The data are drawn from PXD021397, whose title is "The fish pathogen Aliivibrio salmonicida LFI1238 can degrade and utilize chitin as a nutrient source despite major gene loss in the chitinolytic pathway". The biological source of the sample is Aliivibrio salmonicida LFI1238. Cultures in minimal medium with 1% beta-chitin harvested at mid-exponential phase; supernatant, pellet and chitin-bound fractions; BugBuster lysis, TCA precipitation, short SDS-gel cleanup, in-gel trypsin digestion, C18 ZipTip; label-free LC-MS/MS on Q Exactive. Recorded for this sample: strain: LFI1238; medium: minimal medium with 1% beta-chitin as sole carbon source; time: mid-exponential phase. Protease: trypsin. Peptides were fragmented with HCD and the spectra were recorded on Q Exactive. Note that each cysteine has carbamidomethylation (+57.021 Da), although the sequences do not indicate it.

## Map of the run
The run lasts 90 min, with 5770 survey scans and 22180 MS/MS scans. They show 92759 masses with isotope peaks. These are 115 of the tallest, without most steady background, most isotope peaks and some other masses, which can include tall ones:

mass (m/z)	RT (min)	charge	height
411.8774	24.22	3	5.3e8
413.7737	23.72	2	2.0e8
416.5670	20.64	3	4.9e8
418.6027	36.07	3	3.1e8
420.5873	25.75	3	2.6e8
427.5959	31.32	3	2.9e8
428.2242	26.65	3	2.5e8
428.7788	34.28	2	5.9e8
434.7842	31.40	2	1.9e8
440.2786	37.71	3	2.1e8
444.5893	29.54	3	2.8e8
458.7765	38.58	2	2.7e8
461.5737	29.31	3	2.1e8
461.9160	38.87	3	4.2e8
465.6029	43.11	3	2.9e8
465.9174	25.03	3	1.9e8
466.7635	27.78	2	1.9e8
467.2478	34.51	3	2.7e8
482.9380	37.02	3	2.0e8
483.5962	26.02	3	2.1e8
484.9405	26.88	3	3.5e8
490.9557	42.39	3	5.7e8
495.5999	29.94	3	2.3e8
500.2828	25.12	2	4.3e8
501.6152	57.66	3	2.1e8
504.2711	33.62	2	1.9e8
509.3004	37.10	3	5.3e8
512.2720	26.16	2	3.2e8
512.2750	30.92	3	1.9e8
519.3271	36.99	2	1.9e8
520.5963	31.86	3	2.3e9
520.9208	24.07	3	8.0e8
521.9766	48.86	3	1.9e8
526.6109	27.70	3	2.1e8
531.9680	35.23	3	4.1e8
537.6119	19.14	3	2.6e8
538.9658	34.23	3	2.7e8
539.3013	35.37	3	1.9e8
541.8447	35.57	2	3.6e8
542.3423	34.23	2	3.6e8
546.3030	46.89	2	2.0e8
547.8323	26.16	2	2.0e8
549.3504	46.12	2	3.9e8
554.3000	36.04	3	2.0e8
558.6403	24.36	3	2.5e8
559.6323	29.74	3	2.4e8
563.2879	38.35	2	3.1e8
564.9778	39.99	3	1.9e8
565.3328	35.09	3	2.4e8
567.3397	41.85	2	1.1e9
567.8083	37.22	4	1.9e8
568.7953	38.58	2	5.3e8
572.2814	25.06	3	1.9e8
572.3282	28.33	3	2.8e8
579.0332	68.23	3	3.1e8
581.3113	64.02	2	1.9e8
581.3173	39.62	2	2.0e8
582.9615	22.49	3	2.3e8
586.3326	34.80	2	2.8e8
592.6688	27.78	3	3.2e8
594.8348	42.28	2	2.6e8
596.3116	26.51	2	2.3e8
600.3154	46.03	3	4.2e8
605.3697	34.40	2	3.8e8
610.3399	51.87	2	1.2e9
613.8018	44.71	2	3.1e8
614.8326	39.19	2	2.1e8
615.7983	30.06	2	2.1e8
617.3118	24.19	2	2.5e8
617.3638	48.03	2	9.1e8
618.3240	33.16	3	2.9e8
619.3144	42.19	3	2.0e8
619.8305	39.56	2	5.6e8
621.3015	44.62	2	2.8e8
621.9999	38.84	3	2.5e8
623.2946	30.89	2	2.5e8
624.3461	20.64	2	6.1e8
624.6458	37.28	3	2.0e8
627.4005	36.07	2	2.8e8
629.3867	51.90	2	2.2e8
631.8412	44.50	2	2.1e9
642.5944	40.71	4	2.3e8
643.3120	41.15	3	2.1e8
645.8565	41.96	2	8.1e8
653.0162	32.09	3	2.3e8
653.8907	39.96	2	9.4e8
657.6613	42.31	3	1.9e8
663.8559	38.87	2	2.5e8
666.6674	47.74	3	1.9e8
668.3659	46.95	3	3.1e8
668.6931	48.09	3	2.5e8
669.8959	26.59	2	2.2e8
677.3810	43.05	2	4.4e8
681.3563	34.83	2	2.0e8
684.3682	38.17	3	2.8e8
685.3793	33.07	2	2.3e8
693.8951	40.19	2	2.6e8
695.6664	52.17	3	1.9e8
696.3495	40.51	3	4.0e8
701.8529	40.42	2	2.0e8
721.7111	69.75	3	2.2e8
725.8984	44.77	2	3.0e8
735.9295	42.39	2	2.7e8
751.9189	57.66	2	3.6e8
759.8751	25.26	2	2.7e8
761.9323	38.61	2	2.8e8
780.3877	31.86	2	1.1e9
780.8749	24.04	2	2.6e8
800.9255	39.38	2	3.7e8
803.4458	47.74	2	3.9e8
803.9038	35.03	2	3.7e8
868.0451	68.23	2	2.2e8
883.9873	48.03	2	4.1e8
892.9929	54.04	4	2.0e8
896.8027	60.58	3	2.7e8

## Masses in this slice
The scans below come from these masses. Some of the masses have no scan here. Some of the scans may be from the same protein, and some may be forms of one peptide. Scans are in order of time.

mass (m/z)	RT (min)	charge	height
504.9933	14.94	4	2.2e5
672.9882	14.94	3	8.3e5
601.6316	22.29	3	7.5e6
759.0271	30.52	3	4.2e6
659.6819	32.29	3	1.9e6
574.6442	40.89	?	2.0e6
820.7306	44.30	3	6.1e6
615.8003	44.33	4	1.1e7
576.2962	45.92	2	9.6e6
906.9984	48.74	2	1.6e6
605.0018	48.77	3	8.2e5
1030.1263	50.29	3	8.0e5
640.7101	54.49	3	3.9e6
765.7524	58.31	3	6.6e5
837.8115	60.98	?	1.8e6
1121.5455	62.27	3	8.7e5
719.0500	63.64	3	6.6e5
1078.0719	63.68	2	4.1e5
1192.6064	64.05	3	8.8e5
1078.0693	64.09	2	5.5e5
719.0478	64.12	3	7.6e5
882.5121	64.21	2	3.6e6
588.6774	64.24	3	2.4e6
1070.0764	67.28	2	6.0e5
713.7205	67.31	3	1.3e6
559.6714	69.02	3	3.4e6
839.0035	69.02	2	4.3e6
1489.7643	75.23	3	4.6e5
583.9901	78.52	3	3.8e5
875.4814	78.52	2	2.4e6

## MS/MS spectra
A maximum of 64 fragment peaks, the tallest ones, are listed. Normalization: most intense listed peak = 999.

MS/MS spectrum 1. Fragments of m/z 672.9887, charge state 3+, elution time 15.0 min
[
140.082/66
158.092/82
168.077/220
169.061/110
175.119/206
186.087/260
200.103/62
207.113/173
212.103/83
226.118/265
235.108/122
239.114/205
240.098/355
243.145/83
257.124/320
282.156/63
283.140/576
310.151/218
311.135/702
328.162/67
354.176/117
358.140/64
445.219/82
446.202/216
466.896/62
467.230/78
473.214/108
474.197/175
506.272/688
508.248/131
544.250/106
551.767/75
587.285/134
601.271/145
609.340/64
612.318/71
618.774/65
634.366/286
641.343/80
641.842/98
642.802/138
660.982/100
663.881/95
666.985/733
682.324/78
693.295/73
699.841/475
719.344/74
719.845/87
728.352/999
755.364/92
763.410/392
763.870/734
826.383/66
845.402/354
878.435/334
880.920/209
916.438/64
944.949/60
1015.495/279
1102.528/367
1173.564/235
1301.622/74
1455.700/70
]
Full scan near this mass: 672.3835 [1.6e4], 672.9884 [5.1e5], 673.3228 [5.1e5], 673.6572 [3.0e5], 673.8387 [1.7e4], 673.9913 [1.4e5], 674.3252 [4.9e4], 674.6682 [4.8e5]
Peak assignments:
- a2, 158.092
- b2-H2O, 168.077
- b2-NH3, 169.061
- y1, 175.119
- b2, 186.087
- internal QA, 200.103
- internal AY-CO, 207.113
- internal PQ, 226.118
- internal AY, 235.108
- b3-H2O, 239.114
- b3-NH3, 240.098
- b3, 257.124
- internal GPQ, 283.140
- b4-H2O, 310.151
- b4-NH3, 311.135
- b4, 328.162
- internal AGPQ, 354.176
- b5-H2O, 473.214
- b5-NH3, 474.197
- y4, 506.272
- y8 2+, 508.248
- b6-H2O, 544.250
- y9 2+, 551.767
- y10 2+, 587.285
- b7-H2O, 601.271
- b13-H2O 2+, 618.774
- y5, 634.366
- y11-NH3 2+, 642.802
- precursor-H2O 3+, 666.985
- y12 2+, 699.841
- y13-H2O 2+, 719.344
- y13-NH3 2+, 719.845
- y13 2+, 728.352
- y14-NH3 2+, 755.364
- y6, 763.410
- y14 2+, 763.870
- b9-H2O, 826.383
- y15 2+, 845.402
- y7, 878.435
- y16 2+, 880.920
- y17 2+, 916.438
- y18 2+, 944.949
- y8, 1015.495
- y9, 1102.528
- y10, 1173.564
- y11, 1301.622
- y13, 1455.700
Proposed peptide: QGAAYAGPQASHDEKPSFR (prob. 0.99)

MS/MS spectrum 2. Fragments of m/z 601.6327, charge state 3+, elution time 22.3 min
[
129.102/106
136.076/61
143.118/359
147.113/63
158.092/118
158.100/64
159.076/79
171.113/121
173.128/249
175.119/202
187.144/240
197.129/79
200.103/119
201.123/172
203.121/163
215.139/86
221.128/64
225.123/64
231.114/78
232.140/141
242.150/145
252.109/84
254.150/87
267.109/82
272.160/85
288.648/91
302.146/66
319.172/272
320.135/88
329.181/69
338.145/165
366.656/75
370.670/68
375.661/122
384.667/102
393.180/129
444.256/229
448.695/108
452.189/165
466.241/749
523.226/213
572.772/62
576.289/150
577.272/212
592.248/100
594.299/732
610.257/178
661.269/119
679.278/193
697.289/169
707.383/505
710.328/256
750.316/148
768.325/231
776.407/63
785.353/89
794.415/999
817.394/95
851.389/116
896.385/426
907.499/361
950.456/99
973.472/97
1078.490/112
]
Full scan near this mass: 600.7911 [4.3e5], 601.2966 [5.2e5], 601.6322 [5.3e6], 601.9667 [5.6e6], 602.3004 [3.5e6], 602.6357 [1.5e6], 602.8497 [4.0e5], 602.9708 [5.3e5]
Peak assignments:
- y1-NH3, 158.092
- internal AS, 159.076
- internal LS-CO, 173.128
- y1, 175.119
- internal AQ, 200.103
- internal LS, 201.123
- y2, 232.140
- internal QL, 242.150
- internal HN, 252.109
- internal EH, 267.109
- y5-H2O 2+, 288.648
- y3-NH3, 302.146
- y3, 319.172
- b3-H2O, 320.135
- internal QLS, 329.181
- b3, 338.145
- b8-H2O 2+, 375.661
- b8 2+, 384.667
- b9 2+, 448.695
- b4, 452.189
- y4, 466.241
- b5, 523.226
- y5-H2O, 576.289
- y5-NH3, 577.272
- b6-H2O, 592.248
- y5, 594.299
- b6, 610.257
- b7-H2O, 679.278
- b7, 697.289
- y6, 707.383
- b8-H2O, 750.316
- b8, 768.325
- y7-H2O, 776.407
- y7, 794.415
- b9, 896.385
- y8, 907.499
- b11-H2O, 1078.490
Proposed peptide: AEHNASSAQLSLQFSGR (prob. 0.99)

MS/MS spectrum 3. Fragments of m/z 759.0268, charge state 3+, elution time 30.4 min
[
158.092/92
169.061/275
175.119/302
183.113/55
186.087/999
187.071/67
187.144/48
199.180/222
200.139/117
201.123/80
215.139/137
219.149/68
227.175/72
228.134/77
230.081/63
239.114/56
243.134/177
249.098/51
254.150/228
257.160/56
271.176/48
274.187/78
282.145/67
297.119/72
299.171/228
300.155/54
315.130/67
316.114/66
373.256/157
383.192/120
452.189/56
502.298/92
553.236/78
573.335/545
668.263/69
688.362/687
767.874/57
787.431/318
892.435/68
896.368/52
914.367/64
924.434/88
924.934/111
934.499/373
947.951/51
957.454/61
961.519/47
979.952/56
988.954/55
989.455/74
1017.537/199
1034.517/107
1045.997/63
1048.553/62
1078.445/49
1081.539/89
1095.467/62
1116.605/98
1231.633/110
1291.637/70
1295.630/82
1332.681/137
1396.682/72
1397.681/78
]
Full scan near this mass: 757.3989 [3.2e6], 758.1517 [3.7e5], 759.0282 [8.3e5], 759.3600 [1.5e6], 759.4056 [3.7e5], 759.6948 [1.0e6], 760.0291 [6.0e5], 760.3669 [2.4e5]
Peak assignments:
- a2, 158.092
- b2-NH3, 169.061
- y1, 175.119
- b2, 186.087
- internal EG, 187.071
- internal NL-CO, 200.139
- internal LE-CO, 215.139
- internal NL, 228.134
- internal HT, 239.114
- internal LE, 243.134
- y2-NH3, 257.160
- a3, 271.176
- y2, 274.187
- b3-NH3, 282.145
- internal GEQ-H2O, 297.119
- b3, 299.171
- internal LEG, 300.155
- internal GEQ, 315.130
- internal EGE, 316.114
- y3, 373.256
- internal GEQH, 452.189
- y4, 502.298
- y5, 573.335
- y6, 688.362
- y7, 787.431
- y16-CH4SO 2+, 892.435
- y16 2+, 924.434
- y16 2+ M+1, 924.934
- y8, 934.499
- y17-H2O 2+, 979.952
- y17 2+, 988.954
- y17 2+ M+1, 989.455
- y9-CH4SO, 1017.537
- b10-NH3, 1078.445
- y9, 1081.539
- b10, 1095.467
- y10-CH4SO, 1116.605
- y11-CH4SO, 1231.633
- y11, 1295.630
- y12-CH4SO, 1332.681
- y12, 1396.682
- y12 M+1, 1397.681
Proposed peptide: ANLEGEQHTDVM[Oxidation]FVDAEVVR (prob. 0.99)

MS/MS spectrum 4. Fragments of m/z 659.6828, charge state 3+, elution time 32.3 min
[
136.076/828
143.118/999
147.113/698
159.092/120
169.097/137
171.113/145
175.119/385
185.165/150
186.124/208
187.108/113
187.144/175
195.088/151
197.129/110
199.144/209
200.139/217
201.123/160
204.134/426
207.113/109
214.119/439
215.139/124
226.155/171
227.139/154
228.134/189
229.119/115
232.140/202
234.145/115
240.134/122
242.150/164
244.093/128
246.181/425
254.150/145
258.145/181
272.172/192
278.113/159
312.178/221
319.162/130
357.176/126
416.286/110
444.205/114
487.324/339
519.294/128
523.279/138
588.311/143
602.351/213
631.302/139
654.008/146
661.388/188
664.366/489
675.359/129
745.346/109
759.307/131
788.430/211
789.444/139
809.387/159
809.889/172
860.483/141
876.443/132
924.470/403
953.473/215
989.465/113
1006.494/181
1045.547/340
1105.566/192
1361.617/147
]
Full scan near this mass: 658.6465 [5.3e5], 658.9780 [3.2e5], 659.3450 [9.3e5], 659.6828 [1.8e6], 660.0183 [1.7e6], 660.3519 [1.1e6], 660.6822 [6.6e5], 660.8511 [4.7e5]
Peak assignments:
- immonium Y, 136.076
- y1, 147.113
- internal GGL, 228.134
- y2-NH3, 258.145
- internal YGG, 278.113
- internal GGLE, 357.176
- y4, 487.324
- b5, 519.294
- b6-NH3, 631.302
- y6, 661.388
- b14 2+, 745.346
- y7, 789.444
- y8, 860.483
- y17 2+, 924.470
- b9, 953.473
Proposed peptide: KYGGLEFSAYAQSSVLQK picked at isotope +1 (prob. 0.75)

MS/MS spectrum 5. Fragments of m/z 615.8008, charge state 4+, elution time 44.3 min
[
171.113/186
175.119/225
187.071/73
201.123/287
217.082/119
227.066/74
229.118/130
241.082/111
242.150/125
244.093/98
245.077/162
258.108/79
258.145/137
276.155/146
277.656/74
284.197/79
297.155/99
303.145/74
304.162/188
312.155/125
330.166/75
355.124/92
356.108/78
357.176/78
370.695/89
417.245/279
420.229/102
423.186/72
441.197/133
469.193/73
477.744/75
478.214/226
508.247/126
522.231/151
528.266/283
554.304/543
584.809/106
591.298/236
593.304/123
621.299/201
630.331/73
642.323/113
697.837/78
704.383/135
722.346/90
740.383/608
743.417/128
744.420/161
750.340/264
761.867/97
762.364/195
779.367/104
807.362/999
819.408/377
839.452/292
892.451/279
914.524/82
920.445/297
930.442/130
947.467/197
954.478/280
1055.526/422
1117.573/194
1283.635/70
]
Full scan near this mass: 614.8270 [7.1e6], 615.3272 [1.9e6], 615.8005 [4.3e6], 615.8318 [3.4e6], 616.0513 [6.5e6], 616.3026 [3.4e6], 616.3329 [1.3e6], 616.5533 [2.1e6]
Peak assignments:
- internal GL, 171.113
- y1, 175.119
- internal EG, 187.071
- internal VE-CO, 201.123
- internal TD, 217.082
- internal ED-H2O, 227.066
- internal VE, 229.118
- internal LQ, 242.150
- internal ED, 245.077
- internal QE, 258.108
- y4 2+, 277.656
- b2-NH3, 303.145
- y2, 304.162
- internal DIT-H2O, 312.155
- internal DIT, 330.166
- y5 2+, 370.695
- y3, 417.245
- y6 2+, 420.229
- y7 2+, 477.744
- b4, 522.231
- y8 2+, 528.266
- y4, 554.304
- y9 2+, 584.809
- a5, 593.304
- b5, 621.299
- y10 2+, 642.323
- y11-H2O 2+, 697.837
- a6, 722.346
- y5, 740.383
- b6, 750.340
- y12-H2O 2+, 761.867
- y12-NH3 2+, 762.364
- a7, 779.367
- b7, 807.362
- y6, 839.452
- a8, 892.451
- b8, 920.445
- y7, 954.478
- y8, 1055.526
- y10, 1283.635
Proposed peptide: YRDSVEGLQEDITDVWHLER (prob. 0.99)

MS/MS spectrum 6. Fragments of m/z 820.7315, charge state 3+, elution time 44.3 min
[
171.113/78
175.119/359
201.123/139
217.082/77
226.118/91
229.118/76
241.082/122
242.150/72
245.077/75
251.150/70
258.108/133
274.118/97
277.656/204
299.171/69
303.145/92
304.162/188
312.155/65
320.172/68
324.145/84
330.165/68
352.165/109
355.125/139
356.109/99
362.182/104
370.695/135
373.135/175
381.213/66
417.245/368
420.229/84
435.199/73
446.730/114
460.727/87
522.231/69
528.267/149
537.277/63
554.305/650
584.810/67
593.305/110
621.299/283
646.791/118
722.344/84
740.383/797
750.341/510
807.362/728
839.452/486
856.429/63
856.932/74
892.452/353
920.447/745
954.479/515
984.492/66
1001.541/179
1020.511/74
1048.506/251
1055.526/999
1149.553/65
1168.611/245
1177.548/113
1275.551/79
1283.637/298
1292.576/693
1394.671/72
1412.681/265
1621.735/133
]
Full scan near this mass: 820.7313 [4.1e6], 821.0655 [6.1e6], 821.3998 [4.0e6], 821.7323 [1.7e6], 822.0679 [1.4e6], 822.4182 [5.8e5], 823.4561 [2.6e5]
The same neutral mass as scan 5, at another charge and at about the same time. Shared peaks include that scan's y5 2+, y6, y6 2+, y7, y8, y8 2+, y9 2+ and y10.
Peak assignments:
- internal GL, 171.113
- y1, 175.119
- internal VE-CO, 201.123
- internal TD, 217.082
- internal VE, 229.118
- internal LQ, 242.150
- internal ED, 245.077
- internal HL, 251.150
- internal QE, 258.108
- y4 2+, 277.656
- internal GLQ, 299.171
- b2-NH3, 303.145
- y2, 304.162
- internal DIT-H2O, 312.155
- b2, 320.172
- internal WH, 324.145
- internal DIT, 330.165
- internal QED-H2O, 355.125
- y5-NH3 2+, 362.182
- y5 2+, 370.695
- internal QED, 373.135
- y3, 417.245
- y6 2+, 420.229
- b3, 435.199
- b8 2+, 460.727
- b4, 522.231
- y8 2+, 528.267
- y4-NH3, 537.277
- y4, 554.305
- y9 2+, 584.810
- a5, 593.305
- b5, 621.299
- b11 2+, 646.791
- a6, 722.344
- y5, 740.383
- b6, 750.341
- b7, 807.362
- y6, 839.452
- a8, 892.452
- b8, 920.447
- y7, 954.479
- a9, 1020.511
- b9, 1048.506
- y8, 1055.526
- a10, 1149.553
- y9, 1168.611
- b10, 1177.548
- b11-NH3, 1275.551
- y10, 1283.637
- b11, 1292.576
- y11-H2O, 1394.671
- y11, 1412.681
- b14, 1621.735
Proposed peptide: YRDSVEGLQEDITDVWHLER (prob. 0.99)

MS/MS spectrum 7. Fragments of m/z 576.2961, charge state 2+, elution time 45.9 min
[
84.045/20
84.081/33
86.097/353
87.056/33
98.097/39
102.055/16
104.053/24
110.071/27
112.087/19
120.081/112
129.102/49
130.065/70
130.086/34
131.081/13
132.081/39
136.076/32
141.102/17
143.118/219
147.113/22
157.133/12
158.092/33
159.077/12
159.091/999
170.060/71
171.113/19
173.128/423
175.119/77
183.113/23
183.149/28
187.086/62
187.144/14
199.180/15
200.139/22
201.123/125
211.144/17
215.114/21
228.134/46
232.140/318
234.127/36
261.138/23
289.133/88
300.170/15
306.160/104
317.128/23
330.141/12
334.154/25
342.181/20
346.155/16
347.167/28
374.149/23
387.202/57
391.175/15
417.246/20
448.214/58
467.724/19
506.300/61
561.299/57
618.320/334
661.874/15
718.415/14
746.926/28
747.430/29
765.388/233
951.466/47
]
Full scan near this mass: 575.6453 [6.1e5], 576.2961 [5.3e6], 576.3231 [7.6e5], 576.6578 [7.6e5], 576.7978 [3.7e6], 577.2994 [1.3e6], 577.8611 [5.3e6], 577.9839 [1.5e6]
Peak assignments:
- immonium L/I, 86.097
- immonium R-NH3, 112.087
- immonium F, 120.081
- internal GL-CO, 143.118
- y1-NH3, 158.092
- immonium W, 159.091
- internal GL, 171.113
- a2, 173.128
- y1, 175.119
- b2-H2O, 183.113
- b2, 201.123
- y2-NH3, 215.114
- y2, 232.140
- internal LW, 300.170
- internal WF-CO, 306.160
- y3-NH3, 330.141
- internal WF, 334.154
- y3, 347.167
- b3, 387.202
- internal WFG, 391.175
- y4, 448.214
- y8-NH3 2+, 467.724
- y5, 561.299
- y6, 618.320
- y7, 765.388
- y8, 951.466
Proposed peptide: SLWFGLTDGR (prob. 0.99)

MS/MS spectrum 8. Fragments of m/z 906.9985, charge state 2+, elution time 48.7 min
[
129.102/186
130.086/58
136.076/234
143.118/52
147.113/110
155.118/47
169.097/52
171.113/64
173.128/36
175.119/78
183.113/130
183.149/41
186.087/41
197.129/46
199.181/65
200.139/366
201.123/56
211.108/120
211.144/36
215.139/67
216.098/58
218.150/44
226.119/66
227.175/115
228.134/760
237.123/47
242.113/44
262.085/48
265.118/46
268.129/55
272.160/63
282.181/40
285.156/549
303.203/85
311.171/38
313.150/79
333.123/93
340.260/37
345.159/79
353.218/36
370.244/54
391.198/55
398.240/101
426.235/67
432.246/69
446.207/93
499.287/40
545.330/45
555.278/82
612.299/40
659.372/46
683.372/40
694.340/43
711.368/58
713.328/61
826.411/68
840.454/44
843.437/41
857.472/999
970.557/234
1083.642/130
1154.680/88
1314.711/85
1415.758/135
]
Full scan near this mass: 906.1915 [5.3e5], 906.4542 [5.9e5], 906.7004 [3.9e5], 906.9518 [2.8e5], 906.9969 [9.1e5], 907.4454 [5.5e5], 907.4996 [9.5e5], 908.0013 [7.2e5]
Peak assignments:
- y1-H2O, 129.102
- y1-NH3, 130.086
- internal LG-CO, 143.118
- y1, 147.113
- internal LG, 171.113
- internal IP-CO, 183.149
- internal IT-H2O, 197.129
- internal LI-CO, 199.181
- a2, 200.139
- b2-NH3, 211.108
- internal IP, 211.144
- internal IT, 215.139
- internal TN, 216.098
- internal LI, 227.175
- b2, 228.134
- internal TC, 262.085
- b3-NH3, 268.129
- internal GIT, 272.160
- b3, 285.156
- y3, 303.203
- internal PTN, 313.150
- internal TCA, 333.123
- internal CAL, 345.159
- a4, 370.244
- b4, 398.240
- internal IPTN, 426.235
- y4, 432.246
- internal ITCA, 446.207
- b5, 499.287
- y5, 545.330
- internal PTNLE, 555.278
- internal PTNLEG, 612.299
- y6, 659.372
- b7-NH3, 713.328
- b8-NH3, 826.411
- y8-NH3, 840.454
- b8, 843.437
- y8, 857.472
- y9, 970.557
- y10, 1083.642
- y11, 1154.680
- y12, 1314.711
- y13, 1415.758
Proposed peptide: NLGITCALIPTNLEGVK (prob. 0.99)

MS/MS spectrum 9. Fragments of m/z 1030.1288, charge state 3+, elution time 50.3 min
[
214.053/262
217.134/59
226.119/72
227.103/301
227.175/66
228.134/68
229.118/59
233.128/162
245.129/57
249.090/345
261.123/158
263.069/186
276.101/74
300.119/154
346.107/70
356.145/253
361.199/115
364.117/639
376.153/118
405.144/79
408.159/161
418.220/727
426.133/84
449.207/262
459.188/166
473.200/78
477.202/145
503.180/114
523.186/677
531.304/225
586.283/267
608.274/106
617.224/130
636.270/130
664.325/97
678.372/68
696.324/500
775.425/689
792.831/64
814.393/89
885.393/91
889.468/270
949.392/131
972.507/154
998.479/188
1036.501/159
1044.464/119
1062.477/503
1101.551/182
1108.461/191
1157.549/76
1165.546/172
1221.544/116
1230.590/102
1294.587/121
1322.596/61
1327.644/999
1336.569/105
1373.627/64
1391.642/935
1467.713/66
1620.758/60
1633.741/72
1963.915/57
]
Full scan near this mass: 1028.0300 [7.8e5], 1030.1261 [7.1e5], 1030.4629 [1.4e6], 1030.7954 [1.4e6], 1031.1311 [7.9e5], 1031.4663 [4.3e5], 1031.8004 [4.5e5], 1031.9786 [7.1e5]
Peak assignments: none made
Proposed peptide: unknown

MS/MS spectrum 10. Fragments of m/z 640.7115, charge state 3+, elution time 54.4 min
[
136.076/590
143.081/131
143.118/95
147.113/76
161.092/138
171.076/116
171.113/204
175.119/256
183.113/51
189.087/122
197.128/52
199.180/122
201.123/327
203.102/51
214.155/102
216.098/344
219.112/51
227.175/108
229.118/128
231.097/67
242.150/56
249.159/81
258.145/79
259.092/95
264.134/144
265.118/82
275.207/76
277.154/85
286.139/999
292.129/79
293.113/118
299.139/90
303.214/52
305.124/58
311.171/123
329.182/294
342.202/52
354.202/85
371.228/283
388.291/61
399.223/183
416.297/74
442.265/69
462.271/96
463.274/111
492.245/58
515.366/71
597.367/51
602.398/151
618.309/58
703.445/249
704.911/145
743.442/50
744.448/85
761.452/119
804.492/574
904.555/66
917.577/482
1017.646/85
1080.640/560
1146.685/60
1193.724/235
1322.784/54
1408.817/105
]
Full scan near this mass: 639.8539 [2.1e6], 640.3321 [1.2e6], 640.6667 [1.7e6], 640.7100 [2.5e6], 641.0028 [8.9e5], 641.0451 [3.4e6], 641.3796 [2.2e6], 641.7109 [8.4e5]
Peak assignments:
- immonium Y, 136.076
- a2, 143.118
- internal TS-CO, 161.092
- internal TS-H2O, 171.076
- b2, 171.113
- y1, 175.119
- internal LS-H2O, 183.113
- internal TS, 189.087
- internal IL-CO, 199.180
- internal LS, 201.123
- internal TT, 203.102
- internal QL-CO, 214.155
- internal SQ, 216.098
- internal IL, 227.175
- internal DI, 229.118
- internal QL, 242.150
- internal LY-CO, 249.159
- a3, 258.145
- internal LY, 277.154
- b3, 286.139
- y2, 303.214
- internal LSQ-H2O, 311.171
- internal LSQ, 329.182
- internal DIL, 342.202
- a4, 371.228
- b4, 399.223
- y3, 416.297
- internal ILSQ, 442.265
- internal SQLY, 492.245
- y4, 515.366
- y10 2+, 597.367
- y5, 602.398
- y6, 703.445
- y12 2+, 704.911
- y13 2+, 761.452
- y7, 804.492
- y8, 917.577
- y9, 1080.640
- y10, 1193.724
- y12, 1408.817
Proposed peptide: LGDILSQLYLTTSVLKR (prob. 0.99)

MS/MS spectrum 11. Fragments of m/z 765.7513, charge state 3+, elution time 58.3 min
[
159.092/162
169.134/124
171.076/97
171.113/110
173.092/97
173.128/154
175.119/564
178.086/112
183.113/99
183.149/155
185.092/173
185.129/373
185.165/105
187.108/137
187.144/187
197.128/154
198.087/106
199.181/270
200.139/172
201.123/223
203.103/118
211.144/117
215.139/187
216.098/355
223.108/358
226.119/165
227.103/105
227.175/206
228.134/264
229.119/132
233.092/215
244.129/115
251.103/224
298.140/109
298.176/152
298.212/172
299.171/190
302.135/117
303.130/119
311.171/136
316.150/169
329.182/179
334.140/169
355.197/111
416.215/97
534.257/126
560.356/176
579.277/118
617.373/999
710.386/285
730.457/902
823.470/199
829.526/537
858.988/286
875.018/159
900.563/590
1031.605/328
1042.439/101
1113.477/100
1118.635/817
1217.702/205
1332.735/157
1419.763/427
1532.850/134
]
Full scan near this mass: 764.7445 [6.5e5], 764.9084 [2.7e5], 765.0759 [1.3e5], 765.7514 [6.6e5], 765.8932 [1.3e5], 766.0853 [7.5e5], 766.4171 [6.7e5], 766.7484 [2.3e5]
Peak assignments:
- internal AV, 171.113
- internal LS-CO, 173.128
- y1, 175.119
- internal LS-H2O, 183.113
- internal LA, 185.129
- internal VS, 187.108
- internal TN-H2O, 198.087
- internal LL-CO, 199.181
- y3-NH3 2+, 200.139
- internal LS, 201.123
- internal TN, 216.098
- a2, 223.108
- internal LL, 227.175
- internal NL, 228.134
- b2-H2O, 233.092
- b2, 251.103
- internal LSD-H2O, 298.140
- internal LAL, 298.212
- internal NLA, 299.171
- internal SDV, 302.135
- internal STN, 303.130
- internal TNL-H2O, 311.171
- internal LSD, 316.150
- internal TNL, 329.182
- b3-H2O, 334.140
- internal STNL, 416.215
- y5, 560.356
- b5, 579.277
- y6, 617.373
- y14 2+, 710.386
- y7, 730.457
- y16 2+, 823.470
- y8, 829.526
- y17 2+, 858.988
- y9, 900.563
- y10, 1031.605
- y11, 1118.635
- y12, 1217.702
- y13, 1332.735
- y14, 1419.763
- y15, 1532.850
Proposed peptide: YSTNLALLSDVSMAVLGGSLKR (prob. 0.99)

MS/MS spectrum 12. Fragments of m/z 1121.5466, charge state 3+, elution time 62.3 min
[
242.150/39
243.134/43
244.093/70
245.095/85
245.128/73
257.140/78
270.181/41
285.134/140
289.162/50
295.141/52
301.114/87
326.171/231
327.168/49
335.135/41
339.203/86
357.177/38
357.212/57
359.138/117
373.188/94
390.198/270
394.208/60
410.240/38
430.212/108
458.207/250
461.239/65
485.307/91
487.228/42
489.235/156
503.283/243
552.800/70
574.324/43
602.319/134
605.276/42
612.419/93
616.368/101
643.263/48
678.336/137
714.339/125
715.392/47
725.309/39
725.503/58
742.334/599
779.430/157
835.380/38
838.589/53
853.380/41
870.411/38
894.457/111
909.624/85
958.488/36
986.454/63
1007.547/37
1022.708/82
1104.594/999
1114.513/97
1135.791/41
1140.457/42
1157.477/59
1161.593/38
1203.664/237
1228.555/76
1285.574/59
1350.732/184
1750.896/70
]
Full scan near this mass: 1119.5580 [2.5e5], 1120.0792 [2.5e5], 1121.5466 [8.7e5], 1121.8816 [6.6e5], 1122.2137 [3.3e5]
Peak assignments:
- internal GGE, 244.093
- internal PM[Oxidation], 245.095
- internal FP, 245.128
- a2, 257.140
- b2, 285.134
- internal QGD, 301.114
- internal PLD, 326.171
- internal PTQ, 327.168
- internal IGGE, 357.177
- internal PM[Oxidation]N, 359.138
- internal PFQ, 373.188
- y4, 390.198
- internal PM[Oxidation]NV, 458.207
- internal PFQN, 487.228
- internal PLDY, 489.235
- y5, 503.283
- y10 2+, 552.800
- internal PLDYI, 602.319
- y6, 616.368
- b5, 643.263
- b6-CH4SO, 678.336
- a6, 714.339
- b6-NH3, 725.309
- b6, 742.334
- y7, 779.430
- y8, 894.457
- b8, 986.454
- y9, 1007.547
- y10, 1104.594
- b9, 1114.513
- y11, 1203.664
- b10, 1228.555
- b11, 1285.574
- y12, 1350.732
- y16, 1750.896
Proposed peptide: HFPM[Oxidation]NVPFQNGPTQGDDLFVPLDYIIGGEK picked at isotope +1 (prob. 0.98)

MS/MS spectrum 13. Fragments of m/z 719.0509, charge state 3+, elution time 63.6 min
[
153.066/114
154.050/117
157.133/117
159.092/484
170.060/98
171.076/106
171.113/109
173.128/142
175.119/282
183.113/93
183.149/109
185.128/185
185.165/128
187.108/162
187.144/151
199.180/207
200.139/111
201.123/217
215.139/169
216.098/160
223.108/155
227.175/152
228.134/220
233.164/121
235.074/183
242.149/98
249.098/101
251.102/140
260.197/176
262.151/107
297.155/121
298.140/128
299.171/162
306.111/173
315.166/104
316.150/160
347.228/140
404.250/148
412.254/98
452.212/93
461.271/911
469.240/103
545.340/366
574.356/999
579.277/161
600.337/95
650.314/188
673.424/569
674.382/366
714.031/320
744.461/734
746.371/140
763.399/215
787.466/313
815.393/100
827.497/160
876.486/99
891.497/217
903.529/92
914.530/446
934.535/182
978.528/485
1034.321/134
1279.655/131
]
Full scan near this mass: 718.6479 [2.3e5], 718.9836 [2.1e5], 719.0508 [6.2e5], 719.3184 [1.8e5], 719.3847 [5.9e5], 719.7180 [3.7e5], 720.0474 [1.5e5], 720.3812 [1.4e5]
Relative to scan 11, the neutral mass is about 140.10 Da lighter. Recurring here: that scan's b2 and b5. Shifted by that mass: scan 11's y10 to 891.497 (y9 here), y11 to 978.528 (y10 here), y14 to 1279.655 (y13 here).
Peak assignments:
- internal LA-CO, 157.133
- internal AV, 171.113
- internal LS-CO, 173.128
- internal LS-H2O, 183.113
- internal LA, 185.128
- internal VS, 187.108
- internal LL-CO, 199.180
- internal NL-CO, 200.139
- internal LS, 201.123
- internal TN, 216.098
- a2, 223.108
- internal LL, 227.175
- internal NL, 228.134
- internal SM[Oxidation], 235.074
- b2, 251.102
- y2, 260.197
- internal LSD-H2O, 298.140
- internal NLA, 299.171
- internal SM[Oxidation]A, 306.111
- internal LGGS, 315.166
- internal LSD, 316.150
- y3, 347.228
- y4, 404.250
- internal NLAL, 412.254
- y5, 461.271
- y6, 574.356
- b5, 579.277
- b6, 650.314
- y7, 673.424
- y8, 744.461
- b7-NH3, 746.371
- b7, 763.399
- y9-CH4SO, 827.497
- b8, 876.486
- y9, 891.497
- y10-CH4SO, 914.530
- y10, 978.528
- y13, 1279.655
Proposed peptide: YSTNLALLSDVSM[Oxidation]AVLGGSLK (prob. 0.99)

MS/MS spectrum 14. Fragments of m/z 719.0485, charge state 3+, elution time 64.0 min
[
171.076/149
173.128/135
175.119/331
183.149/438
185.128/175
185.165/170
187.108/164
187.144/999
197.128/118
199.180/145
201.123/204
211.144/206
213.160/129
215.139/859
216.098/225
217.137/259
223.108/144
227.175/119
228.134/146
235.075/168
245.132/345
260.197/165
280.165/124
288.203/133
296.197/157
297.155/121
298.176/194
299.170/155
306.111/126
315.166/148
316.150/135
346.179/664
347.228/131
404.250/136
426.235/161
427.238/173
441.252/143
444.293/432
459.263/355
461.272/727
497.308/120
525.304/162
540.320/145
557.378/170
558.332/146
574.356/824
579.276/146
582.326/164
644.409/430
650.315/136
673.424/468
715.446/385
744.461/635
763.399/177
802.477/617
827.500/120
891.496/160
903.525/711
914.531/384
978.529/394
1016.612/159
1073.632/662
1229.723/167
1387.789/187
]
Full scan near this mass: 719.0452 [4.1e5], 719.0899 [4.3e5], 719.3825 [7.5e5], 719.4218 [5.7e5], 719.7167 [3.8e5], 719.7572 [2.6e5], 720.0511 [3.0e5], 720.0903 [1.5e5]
The same precursor as scan 13 and at about the same time. Recurring here: that scan's y3, y4, y5, y6, y7, y8, y9 and y10.
Peak assignments:
- a2, 223.108
- internal LGG, 228.134
- y2, 260.197
- internal NLA, 299.170
- internal SM[Oxidation]A, 306.111
- internal LGGS, 315.166
- internal LSD, 316.150
- y3, 347.228
- y4, 404.250
- y5, 461.272
- y6, 574.356
- b5, 579.276
- b6, 650.315
- y7, 673.424
- y8, 744.461
- b7, 763.399
- y9-CH4SO, 827.500
- y9, 891.496
- y10-CH4SO, 914.531
- y10, 978.529
Proposed peptide: YSTNLALLSDVSM[Oxidation]AVLGGSLK (prob. 0.99)
Likely co-fragmented peptide: TIMLVPISAGVGLTSASLGVLR (3+, m/z 719.09): y1 175.119, b2 215.139, y2 288.203, b3 346.179, y4 444.293, b4 459.263, y5 557.378, b5 558.332, y6 644.409, y7 715.446, y8 802.477, y9 903.525, y10 1016.612, y11 1073.632, y13 1229.723, y15 1387.789

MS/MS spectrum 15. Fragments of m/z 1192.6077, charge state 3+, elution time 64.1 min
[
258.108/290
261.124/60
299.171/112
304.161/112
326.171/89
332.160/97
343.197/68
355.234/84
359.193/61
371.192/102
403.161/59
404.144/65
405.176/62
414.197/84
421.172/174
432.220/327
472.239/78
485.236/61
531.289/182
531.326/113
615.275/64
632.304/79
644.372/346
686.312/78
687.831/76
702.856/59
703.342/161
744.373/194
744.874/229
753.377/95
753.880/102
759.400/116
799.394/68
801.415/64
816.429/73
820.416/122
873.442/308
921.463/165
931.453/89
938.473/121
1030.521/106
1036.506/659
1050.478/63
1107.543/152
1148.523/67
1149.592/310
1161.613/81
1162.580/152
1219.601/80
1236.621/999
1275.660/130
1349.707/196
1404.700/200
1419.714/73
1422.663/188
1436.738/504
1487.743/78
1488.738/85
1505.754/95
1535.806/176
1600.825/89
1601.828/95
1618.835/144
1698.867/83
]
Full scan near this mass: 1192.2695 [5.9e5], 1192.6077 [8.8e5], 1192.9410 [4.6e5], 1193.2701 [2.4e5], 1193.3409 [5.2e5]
Peak assignments:
- internal QE, 258.108
- internal LQG, 299.171
- y2, 304.161
- internal TIQ, 343.197
- b3, 355.234
- internal QLE, 371.192
- internal QEY-H2O, 403.161
- internal QEY, 421.172
- y3, 432.220
- internal QLET, 472.239
- internal NQLE, 485.236
- y4, 531.289
- y5, 644.372
- b12 2+, 702.856
- b13-H2O 2+, 744.373
- b13-H2O 2+ M+1, 744.874
- b13 2+, 753.377
- b13 2+ M+1, 753.880
- y6, 759.400
- y7, 873.442
- b16 2+, 938.473
- y8, 1036.506
- y9, 1149.592
- b10, 1162.580
- y10-NH3, 1219.601
- y10, 1236.621
- b11, 1275.660
- y11, 1349.707
- b12, 1404.700
- y12-NH3, 1419.714
- y12, 1436.738
- b13-H2O, 1487.743
- b13-H2O M+1, 1488.738
- b13, 1505.754
- y13, 1535.806
- b14-H2O, 1600.825
- b14-H2O M+1, 1601.828
- b14, 1618.835
- y14, 1698.867
Proposed peptide: ILQGAWNHNQLETIQEYVSISLYNDLVQER picked at isotope +2 (prob. 0.99)

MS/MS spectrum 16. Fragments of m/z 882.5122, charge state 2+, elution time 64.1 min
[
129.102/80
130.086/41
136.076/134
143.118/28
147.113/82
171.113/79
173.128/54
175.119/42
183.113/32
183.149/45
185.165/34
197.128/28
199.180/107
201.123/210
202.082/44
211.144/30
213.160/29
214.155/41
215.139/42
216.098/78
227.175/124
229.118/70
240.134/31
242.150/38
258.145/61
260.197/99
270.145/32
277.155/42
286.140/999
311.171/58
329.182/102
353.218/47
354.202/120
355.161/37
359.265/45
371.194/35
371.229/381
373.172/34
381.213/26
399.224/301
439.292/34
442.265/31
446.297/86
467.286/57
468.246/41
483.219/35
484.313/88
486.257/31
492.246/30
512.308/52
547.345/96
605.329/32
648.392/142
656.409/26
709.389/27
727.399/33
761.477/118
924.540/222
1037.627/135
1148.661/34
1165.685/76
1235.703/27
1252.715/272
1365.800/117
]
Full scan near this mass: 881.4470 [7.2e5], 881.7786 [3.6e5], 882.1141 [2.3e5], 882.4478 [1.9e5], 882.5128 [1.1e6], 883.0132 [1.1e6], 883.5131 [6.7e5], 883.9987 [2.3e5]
Compared with scan 10, this peptide measures about 156.10 Da lighter. The peaks in common include that scan's b2, b3 and b4. Shifted by that mass: that scan's y2 to 147.113 (y1 here), y3 to 260.197 (y2 here), y4 to 359.265 (y3 here), y5 to 446.297 (y4 here), y6 to 547.345 (y5 here).
Peak assignments:
- y1-H2O, 129.102
- y1-NH3, 130.086
- immonium Y, 136.076
- a2, 143.118
- y1, 147.113
- b2, 171.113
- internal LS-CO, 173.128
- internal LS-H2O, 183.113
- internal VL-CO, 185.165
- internal LT-H2O, 197.128
- internal IL-CO, 199.180
- internal LS, 201.123
- internal VL, 213.160
- internal QL-CO, 214.155
- internal LT, 215.139
- internal SQ, 216.098
- internal IL, 227.175
- internal DI, 229.118
- internal QL, 242.150
- a3, 258.145
- y2, 260.197
- internal LY, 277.155
- b3, 286.140
- internal LSQ-H2O, 311.171
- internal LSQ, 329.182
- y3, 359.265
- a4, 371.229
- b4-H2O, 381.213
- b4, 399.224
- internal ILSQ, 442.265
- y4, 446.297
- a5, 484.313
- internal SQLY, 492.246
- b5, 512.308
- y5, 547.345
- y6, 648.392
- b7-H2O, 709.389
- b7, 727.399
- y7, 761.477
- y8, 924.540
- y9, 1037.627
- y10-NH3, 1148.661
- y10, 1165.685
- y11, 1252.715
- y12, 1365.800
Proposed peptide: LGDILSQLYLTTSVLK (prob. 0.99)

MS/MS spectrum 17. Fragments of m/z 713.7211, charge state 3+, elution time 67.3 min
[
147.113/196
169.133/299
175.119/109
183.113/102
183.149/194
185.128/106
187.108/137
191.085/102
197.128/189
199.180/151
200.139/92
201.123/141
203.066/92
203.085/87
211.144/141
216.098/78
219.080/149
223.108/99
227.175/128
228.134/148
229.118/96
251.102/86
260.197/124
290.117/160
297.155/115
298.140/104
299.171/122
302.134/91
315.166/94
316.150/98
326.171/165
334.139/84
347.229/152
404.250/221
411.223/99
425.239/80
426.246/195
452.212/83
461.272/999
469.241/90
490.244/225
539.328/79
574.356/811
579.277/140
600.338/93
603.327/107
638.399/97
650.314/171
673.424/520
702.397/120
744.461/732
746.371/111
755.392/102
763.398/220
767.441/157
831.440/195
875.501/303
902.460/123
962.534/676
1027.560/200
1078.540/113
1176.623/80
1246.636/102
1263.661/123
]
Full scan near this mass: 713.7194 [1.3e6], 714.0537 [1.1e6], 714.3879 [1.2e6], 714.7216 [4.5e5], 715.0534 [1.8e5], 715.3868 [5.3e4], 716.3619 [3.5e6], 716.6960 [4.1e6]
Compared with scan 14, the neutral mass is about 15.98 Da lighter. Shared peaks include that scan's b7, y2, y3, y4, y5, y6, y7 and y8. Moved by the same mass: that scan's y9 to 875.501, y10 to 962.534.
Peak assignments:
- y1, 147.113
- internal LS-H2O, 183.113
- internal LA, 185.128
- internal VS, 187.108
- internal SM-CO, 191.085
- internal LL-CO, 199.180
- internal LS, 201.123
- internal SD, 203.066
- internal MA, 203.085
- internal TN, 216.098
- internal SM, 219.080
- a2, 223.108
- internal LL, 227.175
- b2, 251.102
- y2, 260.197
- internal SMA, 290.117
- internal LSD-H2O, 298.140
- internal NLA, 299.171
- internal SDV, 302.134
- internal LGGS, 315.166
- internal LSD, 316.150
- b3-H2O, 334.139
- y3, 347.229
- y4, 404.250
- y5, 461.272
- y6, 574.356
- b5, 579.277
- b6, 650.314
- y7, 673.424
- y8, 744.461
- b7-NH3, 746.371
- b7, 763.398
- y9, 875.501
- y10, 962.534
- b10, 1078.540
- y12, 1176.623
- b12-H2O, 1246.636
- y13, 1263.661
Proposed peptide: YSTNLALLSDVSMAVLGGSLK (prob. 0.99)
Likely co-fragmented peptide: QVDILGEFPLPVEVIPM[Oxidation]AR (3+, m/z 713.72): y1 175.119, b2 228.134, y4 490.244, y5 603.327, y6 702.397, b7 755.392, y7 831.440, b8 902.460, y9 1027.560

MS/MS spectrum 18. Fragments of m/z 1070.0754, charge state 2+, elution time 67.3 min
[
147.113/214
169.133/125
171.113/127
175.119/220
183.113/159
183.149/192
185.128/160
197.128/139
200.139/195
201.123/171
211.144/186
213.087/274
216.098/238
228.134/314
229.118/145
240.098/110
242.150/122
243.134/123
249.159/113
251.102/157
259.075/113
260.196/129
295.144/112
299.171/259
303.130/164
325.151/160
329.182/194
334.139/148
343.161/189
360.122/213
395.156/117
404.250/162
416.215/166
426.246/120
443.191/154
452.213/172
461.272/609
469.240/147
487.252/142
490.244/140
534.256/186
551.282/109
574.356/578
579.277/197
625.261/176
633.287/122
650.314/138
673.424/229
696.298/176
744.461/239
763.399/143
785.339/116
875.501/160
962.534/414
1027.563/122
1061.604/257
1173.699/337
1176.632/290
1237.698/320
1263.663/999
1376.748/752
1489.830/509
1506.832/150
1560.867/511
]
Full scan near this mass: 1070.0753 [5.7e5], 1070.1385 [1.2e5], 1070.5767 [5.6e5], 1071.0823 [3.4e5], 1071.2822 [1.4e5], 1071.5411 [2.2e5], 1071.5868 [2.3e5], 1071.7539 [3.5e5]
The same neutral mass as scan 17, in a different charge state and at about the same time. Recurring here: that scan's y5, y6, y7, y8, y9, y10, y12 and y13.
Peak assignments:
- y1, 147.113
- internal AV, 171.113
- internal LS-H2O, 183.113
- internal LA, 185.128
- internal LS, 201.123
- internal TN, 216.098
- b2, 251.102
- y2, 260.196
- internal NLA, 299.171
- internal STN, 303.130
- internal TNL, 329.182
- b3-H2O, 334.139
- y4, 404.250
- internal STNL, 416.215
- y5, 461.272
- a5, 551.282
- y6, 574.356
- b5, 579.277
- b6-NH3, 633.287
- b6, 650.314
- y7, 673.424
- y8, 744.461
- b7, 763.399
- y9, 875.501
- y10, 962.534
- y11, 1061.604
- y12, 1176.632
- y13, 1263.663
- y14, 1376.748
- y15, 1489.830
- y16, 1560.867
Proposed peptide: YSTNLALLSDVSMAVLGGSLK (prob. 0.99)
Likely co-fragmented peptide: QVDILGEFPLPVEVIPM[Oxidation]AR (2+, m/z 1070.08): y1 175.119, b2 228.134, b3 343.161, y4 490.244, y9 1027.563, y11 1237.698

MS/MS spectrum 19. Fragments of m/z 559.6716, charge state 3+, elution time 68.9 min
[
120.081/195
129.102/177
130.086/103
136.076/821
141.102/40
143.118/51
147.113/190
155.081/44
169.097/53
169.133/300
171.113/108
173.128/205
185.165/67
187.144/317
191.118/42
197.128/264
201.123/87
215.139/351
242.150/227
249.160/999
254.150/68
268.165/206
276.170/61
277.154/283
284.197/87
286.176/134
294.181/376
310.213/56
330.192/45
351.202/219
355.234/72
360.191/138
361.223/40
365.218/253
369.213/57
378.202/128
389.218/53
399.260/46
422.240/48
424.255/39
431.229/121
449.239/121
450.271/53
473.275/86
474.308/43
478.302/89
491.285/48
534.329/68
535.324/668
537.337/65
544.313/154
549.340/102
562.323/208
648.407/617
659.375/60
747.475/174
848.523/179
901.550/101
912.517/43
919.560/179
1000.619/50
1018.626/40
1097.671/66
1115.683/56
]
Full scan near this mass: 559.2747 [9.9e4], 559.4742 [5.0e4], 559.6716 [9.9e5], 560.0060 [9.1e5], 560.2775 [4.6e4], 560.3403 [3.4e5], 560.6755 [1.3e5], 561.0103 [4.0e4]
Peak assignments:
- immonium F, 120.081
- y1-H2O, 129.102
- y1-NH3, 130.086
- immonium Y, 136.076
- internal AP-CO, 141.102
- internal VA-CO, 143.118
- y1, 147.113
- internal AP, 169.097
- internal PV-CO, 169.133
- internal VA, 171.113
- internal TV-CO, 173.128
- internal IT-CO, 187.144
- internal PV, 197.128
- internal TV, 201.123
- internal IT, 215.139
- internal GLA, 242.150
- a2, 249.160
- y5 2+, 268.165
- y2-H2O, 276.170
- b2, 277.154
- internal LGL, 284.197
- internal TLA, 286.176
- y2, 294.181
- internal LGLA, 355.234
- b3-H2O, 360.191
- y3, 365.218
- internal PVAT, 369.213
- b3, 378.202
- internal GLAF, 389.218
- internal ITLA, 399.260
- b4-H2O, 473.275
- y4, 478.302
- b4, 491.285
- a5, 534.329
- y5, 535.324
- b5-H2O, 544.313
- y11-H2O 2+, 549.340
- b5, 562.323
- y6, 648.407
- b6, 659.375
- y7, 747.475
- y8, 848.523
- y9-H2O, 901.550
- b9-H2O, 912.517
- y9, 919.560
- y10-H2O, 1000.619
- y10, 1018.626
- y11-H2O, 1097.671
- y11, 1115.683
Proposed peptide: YITLAPVATVLGLAFK (prob. 0.99)

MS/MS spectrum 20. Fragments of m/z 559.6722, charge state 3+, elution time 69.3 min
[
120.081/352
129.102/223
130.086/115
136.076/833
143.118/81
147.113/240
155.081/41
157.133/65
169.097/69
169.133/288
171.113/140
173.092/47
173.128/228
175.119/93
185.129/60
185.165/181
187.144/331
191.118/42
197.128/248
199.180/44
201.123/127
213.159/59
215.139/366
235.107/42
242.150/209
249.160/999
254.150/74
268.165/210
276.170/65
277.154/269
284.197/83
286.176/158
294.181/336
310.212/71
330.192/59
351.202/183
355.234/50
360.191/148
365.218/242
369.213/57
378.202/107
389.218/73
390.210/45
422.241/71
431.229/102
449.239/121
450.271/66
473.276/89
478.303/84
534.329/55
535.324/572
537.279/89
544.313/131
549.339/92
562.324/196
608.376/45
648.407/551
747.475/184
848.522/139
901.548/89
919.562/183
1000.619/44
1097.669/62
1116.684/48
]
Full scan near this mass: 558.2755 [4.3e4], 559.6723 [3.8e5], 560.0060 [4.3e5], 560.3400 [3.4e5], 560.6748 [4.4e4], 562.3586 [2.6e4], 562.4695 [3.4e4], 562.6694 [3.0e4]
Same precursor as scan 19 and at about the same time. Recurring here: that scan's y3, y4, y5, y5 2+, y6, y7, y8 and y9.
Peak assignments:
- immonium F, 120.081
- y1-H2O, 129.102
- y1-NH3, 130.086
- immonium Y, 136.076
- internal VA-CO, 143.118
- y1, 147.113
- internal AT-H2O, 155.081
- internal LA-CO, 157.133
- internal AP, 169.097
- internal PV-CO, 169.133
- internal VA, 171.113
- internal AT, 173.092
- internal TV-CO, 173.128
- internal LA, 185.129
- internal VL-CO, 185.165
- internal IT-CO, 187.144
- internal PV, 197.128
- internal TV, 201.123
- internal VL, 213.159
- internal IT, 215.139
- internal GLA, 242.150
- a2, 249.160
- y5 2+, 268.165
- y2-H2O, 276.170
- b2, 277.154
- internal LGL, 284.197
- internal TLA, 286.176
- y2, 294.181
- internal LGLA, 355.234
- b3-H2O, 360.191
- y3, 365.218
- internal PVAT, 369.213
- b3, 378.202
- internal GLAF, 389.218
- b4-H2O, 473.276
- y4, 478.303
- a5, 534.329
- y5, 535.324
- b5-H2O, 544.313
- y11-H2O 2+, 549.339
- b5, 562.324
- y6, 648.407
- y7, 747.475
- y8, 848.522
- y9-H2O, 901.548
- y9, 919.562
- y10-H2O, 1000.619
- y11-H2O, 1097.669
Proposed peptide: YITLAPVATVLGLAFK (prob. 0.99)

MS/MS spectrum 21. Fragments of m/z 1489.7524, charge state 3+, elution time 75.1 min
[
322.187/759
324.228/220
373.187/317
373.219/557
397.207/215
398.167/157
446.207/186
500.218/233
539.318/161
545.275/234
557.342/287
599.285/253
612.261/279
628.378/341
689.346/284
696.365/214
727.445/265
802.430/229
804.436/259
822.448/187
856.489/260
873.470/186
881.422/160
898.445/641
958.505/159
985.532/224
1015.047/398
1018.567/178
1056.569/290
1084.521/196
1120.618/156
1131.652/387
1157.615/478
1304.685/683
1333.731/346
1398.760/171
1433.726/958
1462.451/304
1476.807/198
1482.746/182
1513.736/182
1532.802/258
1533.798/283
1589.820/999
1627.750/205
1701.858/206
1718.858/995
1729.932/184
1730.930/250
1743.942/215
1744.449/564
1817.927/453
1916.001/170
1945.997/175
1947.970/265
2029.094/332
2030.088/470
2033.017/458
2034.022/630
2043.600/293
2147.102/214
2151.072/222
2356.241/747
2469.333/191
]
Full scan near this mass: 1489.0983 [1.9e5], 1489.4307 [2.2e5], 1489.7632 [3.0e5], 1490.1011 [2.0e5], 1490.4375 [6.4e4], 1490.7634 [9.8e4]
Peak assignments: none made
Proposed peptide: unknown

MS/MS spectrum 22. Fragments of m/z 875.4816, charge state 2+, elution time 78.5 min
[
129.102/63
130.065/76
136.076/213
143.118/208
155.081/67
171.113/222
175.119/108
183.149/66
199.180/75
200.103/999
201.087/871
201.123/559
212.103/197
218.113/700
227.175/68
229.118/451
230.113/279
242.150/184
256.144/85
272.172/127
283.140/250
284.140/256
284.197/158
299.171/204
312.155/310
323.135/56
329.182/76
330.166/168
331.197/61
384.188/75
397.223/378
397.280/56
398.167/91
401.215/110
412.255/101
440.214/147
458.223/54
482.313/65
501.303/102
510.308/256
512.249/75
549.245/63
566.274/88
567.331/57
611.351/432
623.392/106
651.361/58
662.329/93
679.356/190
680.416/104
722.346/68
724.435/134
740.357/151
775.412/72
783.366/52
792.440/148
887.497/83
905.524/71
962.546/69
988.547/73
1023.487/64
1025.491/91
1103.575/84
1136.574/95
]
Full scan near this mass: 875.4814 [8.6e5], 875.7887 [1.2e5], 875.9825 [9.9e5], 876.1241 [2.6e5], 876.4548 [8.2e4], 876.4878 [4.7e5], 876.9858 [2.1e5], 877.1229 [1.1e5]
Peak assignments:
- y2-H2O, 200.103
- y2-NH3, 201.087
- a2, 201.123
- y2, 218.113
- b2, 229.118
- internal PNA, 283.140
- internal IIG, 284.197
- internal GIQ, 299.171
- b3-H2O, 312.155
- b3, 330.166
- y3, 331.197
- internal PWL, 397.223
- internal LIIG, 397.280
- internal IGIQ, 412.255
- b4-H2O, 440.214
- b4, 458.223
- y5, 501.303
- internal PWLI, 510.308
- internal PNAPW, 566.274
- internal PWLII, 623.392
- internal PNAPWL, 679.356
- internal PWLIIG, 680.416
- b7-H2O, 722.346
- b7, 740.357
- b9, 1023.487
- b10, 1136.574
Proposed peptide: DLTQPNAPWLIIGIQA (prob. 0.99)

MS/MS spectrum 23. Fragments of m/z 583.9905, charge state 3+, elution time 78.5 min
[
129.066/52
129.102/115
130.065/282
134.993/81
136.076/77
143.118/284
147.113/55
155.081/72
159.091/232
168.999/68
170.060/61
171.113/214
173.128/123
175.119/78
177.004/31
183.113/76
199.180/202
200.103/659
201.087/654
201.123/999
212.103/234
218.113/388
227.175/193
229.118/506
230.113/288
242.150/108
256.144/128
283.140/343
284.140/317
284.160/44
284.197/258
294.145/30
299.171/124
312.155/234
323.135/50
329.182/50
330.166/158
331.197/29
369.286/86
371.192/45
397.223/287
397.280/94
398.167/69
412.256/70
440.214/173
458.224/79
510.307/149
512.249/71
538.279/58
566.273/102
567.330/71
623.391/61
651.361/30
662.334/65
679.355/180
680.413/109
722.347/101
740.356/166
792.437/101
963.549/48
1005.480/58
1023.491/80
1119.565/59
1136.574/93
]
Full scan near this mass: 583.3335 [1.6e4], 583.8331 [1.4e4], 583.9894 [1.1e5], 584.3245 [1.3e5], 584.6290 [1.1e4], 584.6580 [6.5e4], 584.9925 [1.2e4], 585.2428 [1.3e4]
The same neutral mass as scan 22, at another charge and at about the same time. The peaks in common include scan 22's b2, b3, b4, b7, b9, b10, y2 and y3.
Peak assignments:
- immonium W, 159.091
- y2-H2O, 200.103
- y2-NH3, 201.087
- a2, 201.123
- y2, 218.113
- b2, 229.118
- internal PNA, 283.140
- internal IIG, 284.197
- internal GIQ, 299.171
- b3-H2O, 312.155
- b3, 330.166
- y3, 331.197
- y4-NH3, 371.192
- internal PWL, 397.223
- internal LIIG, 397.280
- internal IGIQ, 412.256
- b4-H2O, 440.214
- b4, 458.224
- internal PWLI, 510.307
- internal PNAPW, 566.273
- internal PWLII, 623.391
- internal PNAPWL, 679.355
- internal PWLIIG, 680.413
- b7-H2O, 722.347
- b7, 740.356
- b9-H2O, 1005.480
- b9, 1023.491
- b10, 1136.574
Proposed peptide: DLTQPNAPWLIIGIQA (prob. 0.99)

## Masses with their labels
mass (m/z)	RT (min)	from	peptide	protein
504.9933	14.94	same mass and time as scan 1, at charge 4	QGAAYAGPQASHDEKPSFR	Transport protein (B6EIP5)
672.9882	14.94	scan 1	QGAAYAGPQASHDEKPSFR	Transport protein (B6EIP5)
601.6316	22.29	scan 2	AEHNASSAQLSLQFSGR	Transport protein (B6EIP5)
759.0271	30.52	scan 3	ANLEGEQHTDVM[Oxidation]FVDAEVVR	Transport protein (B6EIP5)
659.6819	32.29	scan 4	KYGGLEFSAYAQSSVLQK picked at isotope +1 (uncertain)	fadE, if the peptide is right
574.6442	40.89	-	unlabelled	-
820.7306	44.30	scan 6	YRDSVEGLQEDITDVWHLER	Transport protein (B6EIP5)
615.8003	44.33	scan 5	YRDSVEGLQEDITDVWHLER	Transport protein (B6EIP5)
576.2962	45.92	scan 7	SLWFGLTDGR	fadE
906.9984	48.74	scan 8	NLGITCALIPTNLEGVK	fadE
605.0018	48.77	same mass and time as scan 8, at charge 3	NLGITCALIPTNLEGVK	fadE
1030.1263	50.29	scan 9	unlabelled	-
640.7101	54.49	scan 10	LGDILSQLYLTTSVLKR	fadE
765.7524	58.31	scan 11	YSTNLALLSDVSMAVLGGSLKR	fadE
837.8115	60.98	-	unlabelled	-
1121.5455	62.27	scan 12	HFPM[Oxidation]NVPFQNGPTQGDDLFVPLDYIIGGEK picked at isotope +1	fadE
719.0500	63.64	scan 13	YSTNLALLSDVSM[Oxidation]AVLGGSLK	fadE
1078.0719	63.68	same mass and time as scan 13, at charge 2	YSTNLALLSDVSM[Oxidation]AVLGGSLK	fadE
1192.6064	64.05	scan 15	ILQGAWNHNQLETIQEYVSISLYNDLVQER picked at isotope +2	Transport protein (B6EIP5)
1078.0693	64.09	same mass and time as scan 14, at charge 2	YSTNLALLSDVSM[Oxidation]AVLGGSLK	fadE
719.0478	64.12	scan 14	YSTNLALLSDVSM[Oxidation]AVLGGSLK	fadE
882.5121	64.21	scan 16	LGDILSQLYLTTSVLK	fadE
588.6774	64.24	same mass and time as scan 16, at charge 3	LGDILSQLYLTTSVLK	fadE
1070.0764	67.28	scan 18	YSTNLALLSDVSMAVLGGSLK	fadE
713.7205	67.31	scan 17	YSTNLALLSDVSMAVLGGSLK	fadE
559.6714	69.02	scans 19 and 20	YITLAPVATVLGLAFK	fadE
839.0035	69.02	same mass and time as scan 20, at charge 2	YITLAPVATVLGLAFK	fadE
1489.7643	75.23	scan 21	unlabelled	-
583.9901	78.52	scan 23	DLTQPNAPWLIIGIQA	Transport protein (B6EIP5)
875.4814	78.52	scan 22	DLTQPNAPWLIIGIQA	Transport protein (B6EIP5)

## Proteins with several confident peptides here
- Scans 1, 2, 3, 5, 6, 15, 22 and 23: 6 peptides of Transport protein (VSAL_I1004, B6EIP5). These scans cover residues 144-162 and 214-316 of its 316 residues.
- Scans 7, 8, 10, 11, 12, 13, 14, 16, 17, 18, 19 and 20: 8 peptides of Acyl-coenzyme A dehydrogenase (fadE, B6EJU8). These scans cover residues 278-293, 306-322, 327-356, 556-565, 585-606 and 614-630 of its 815 residues. Scan 4 may belong here too.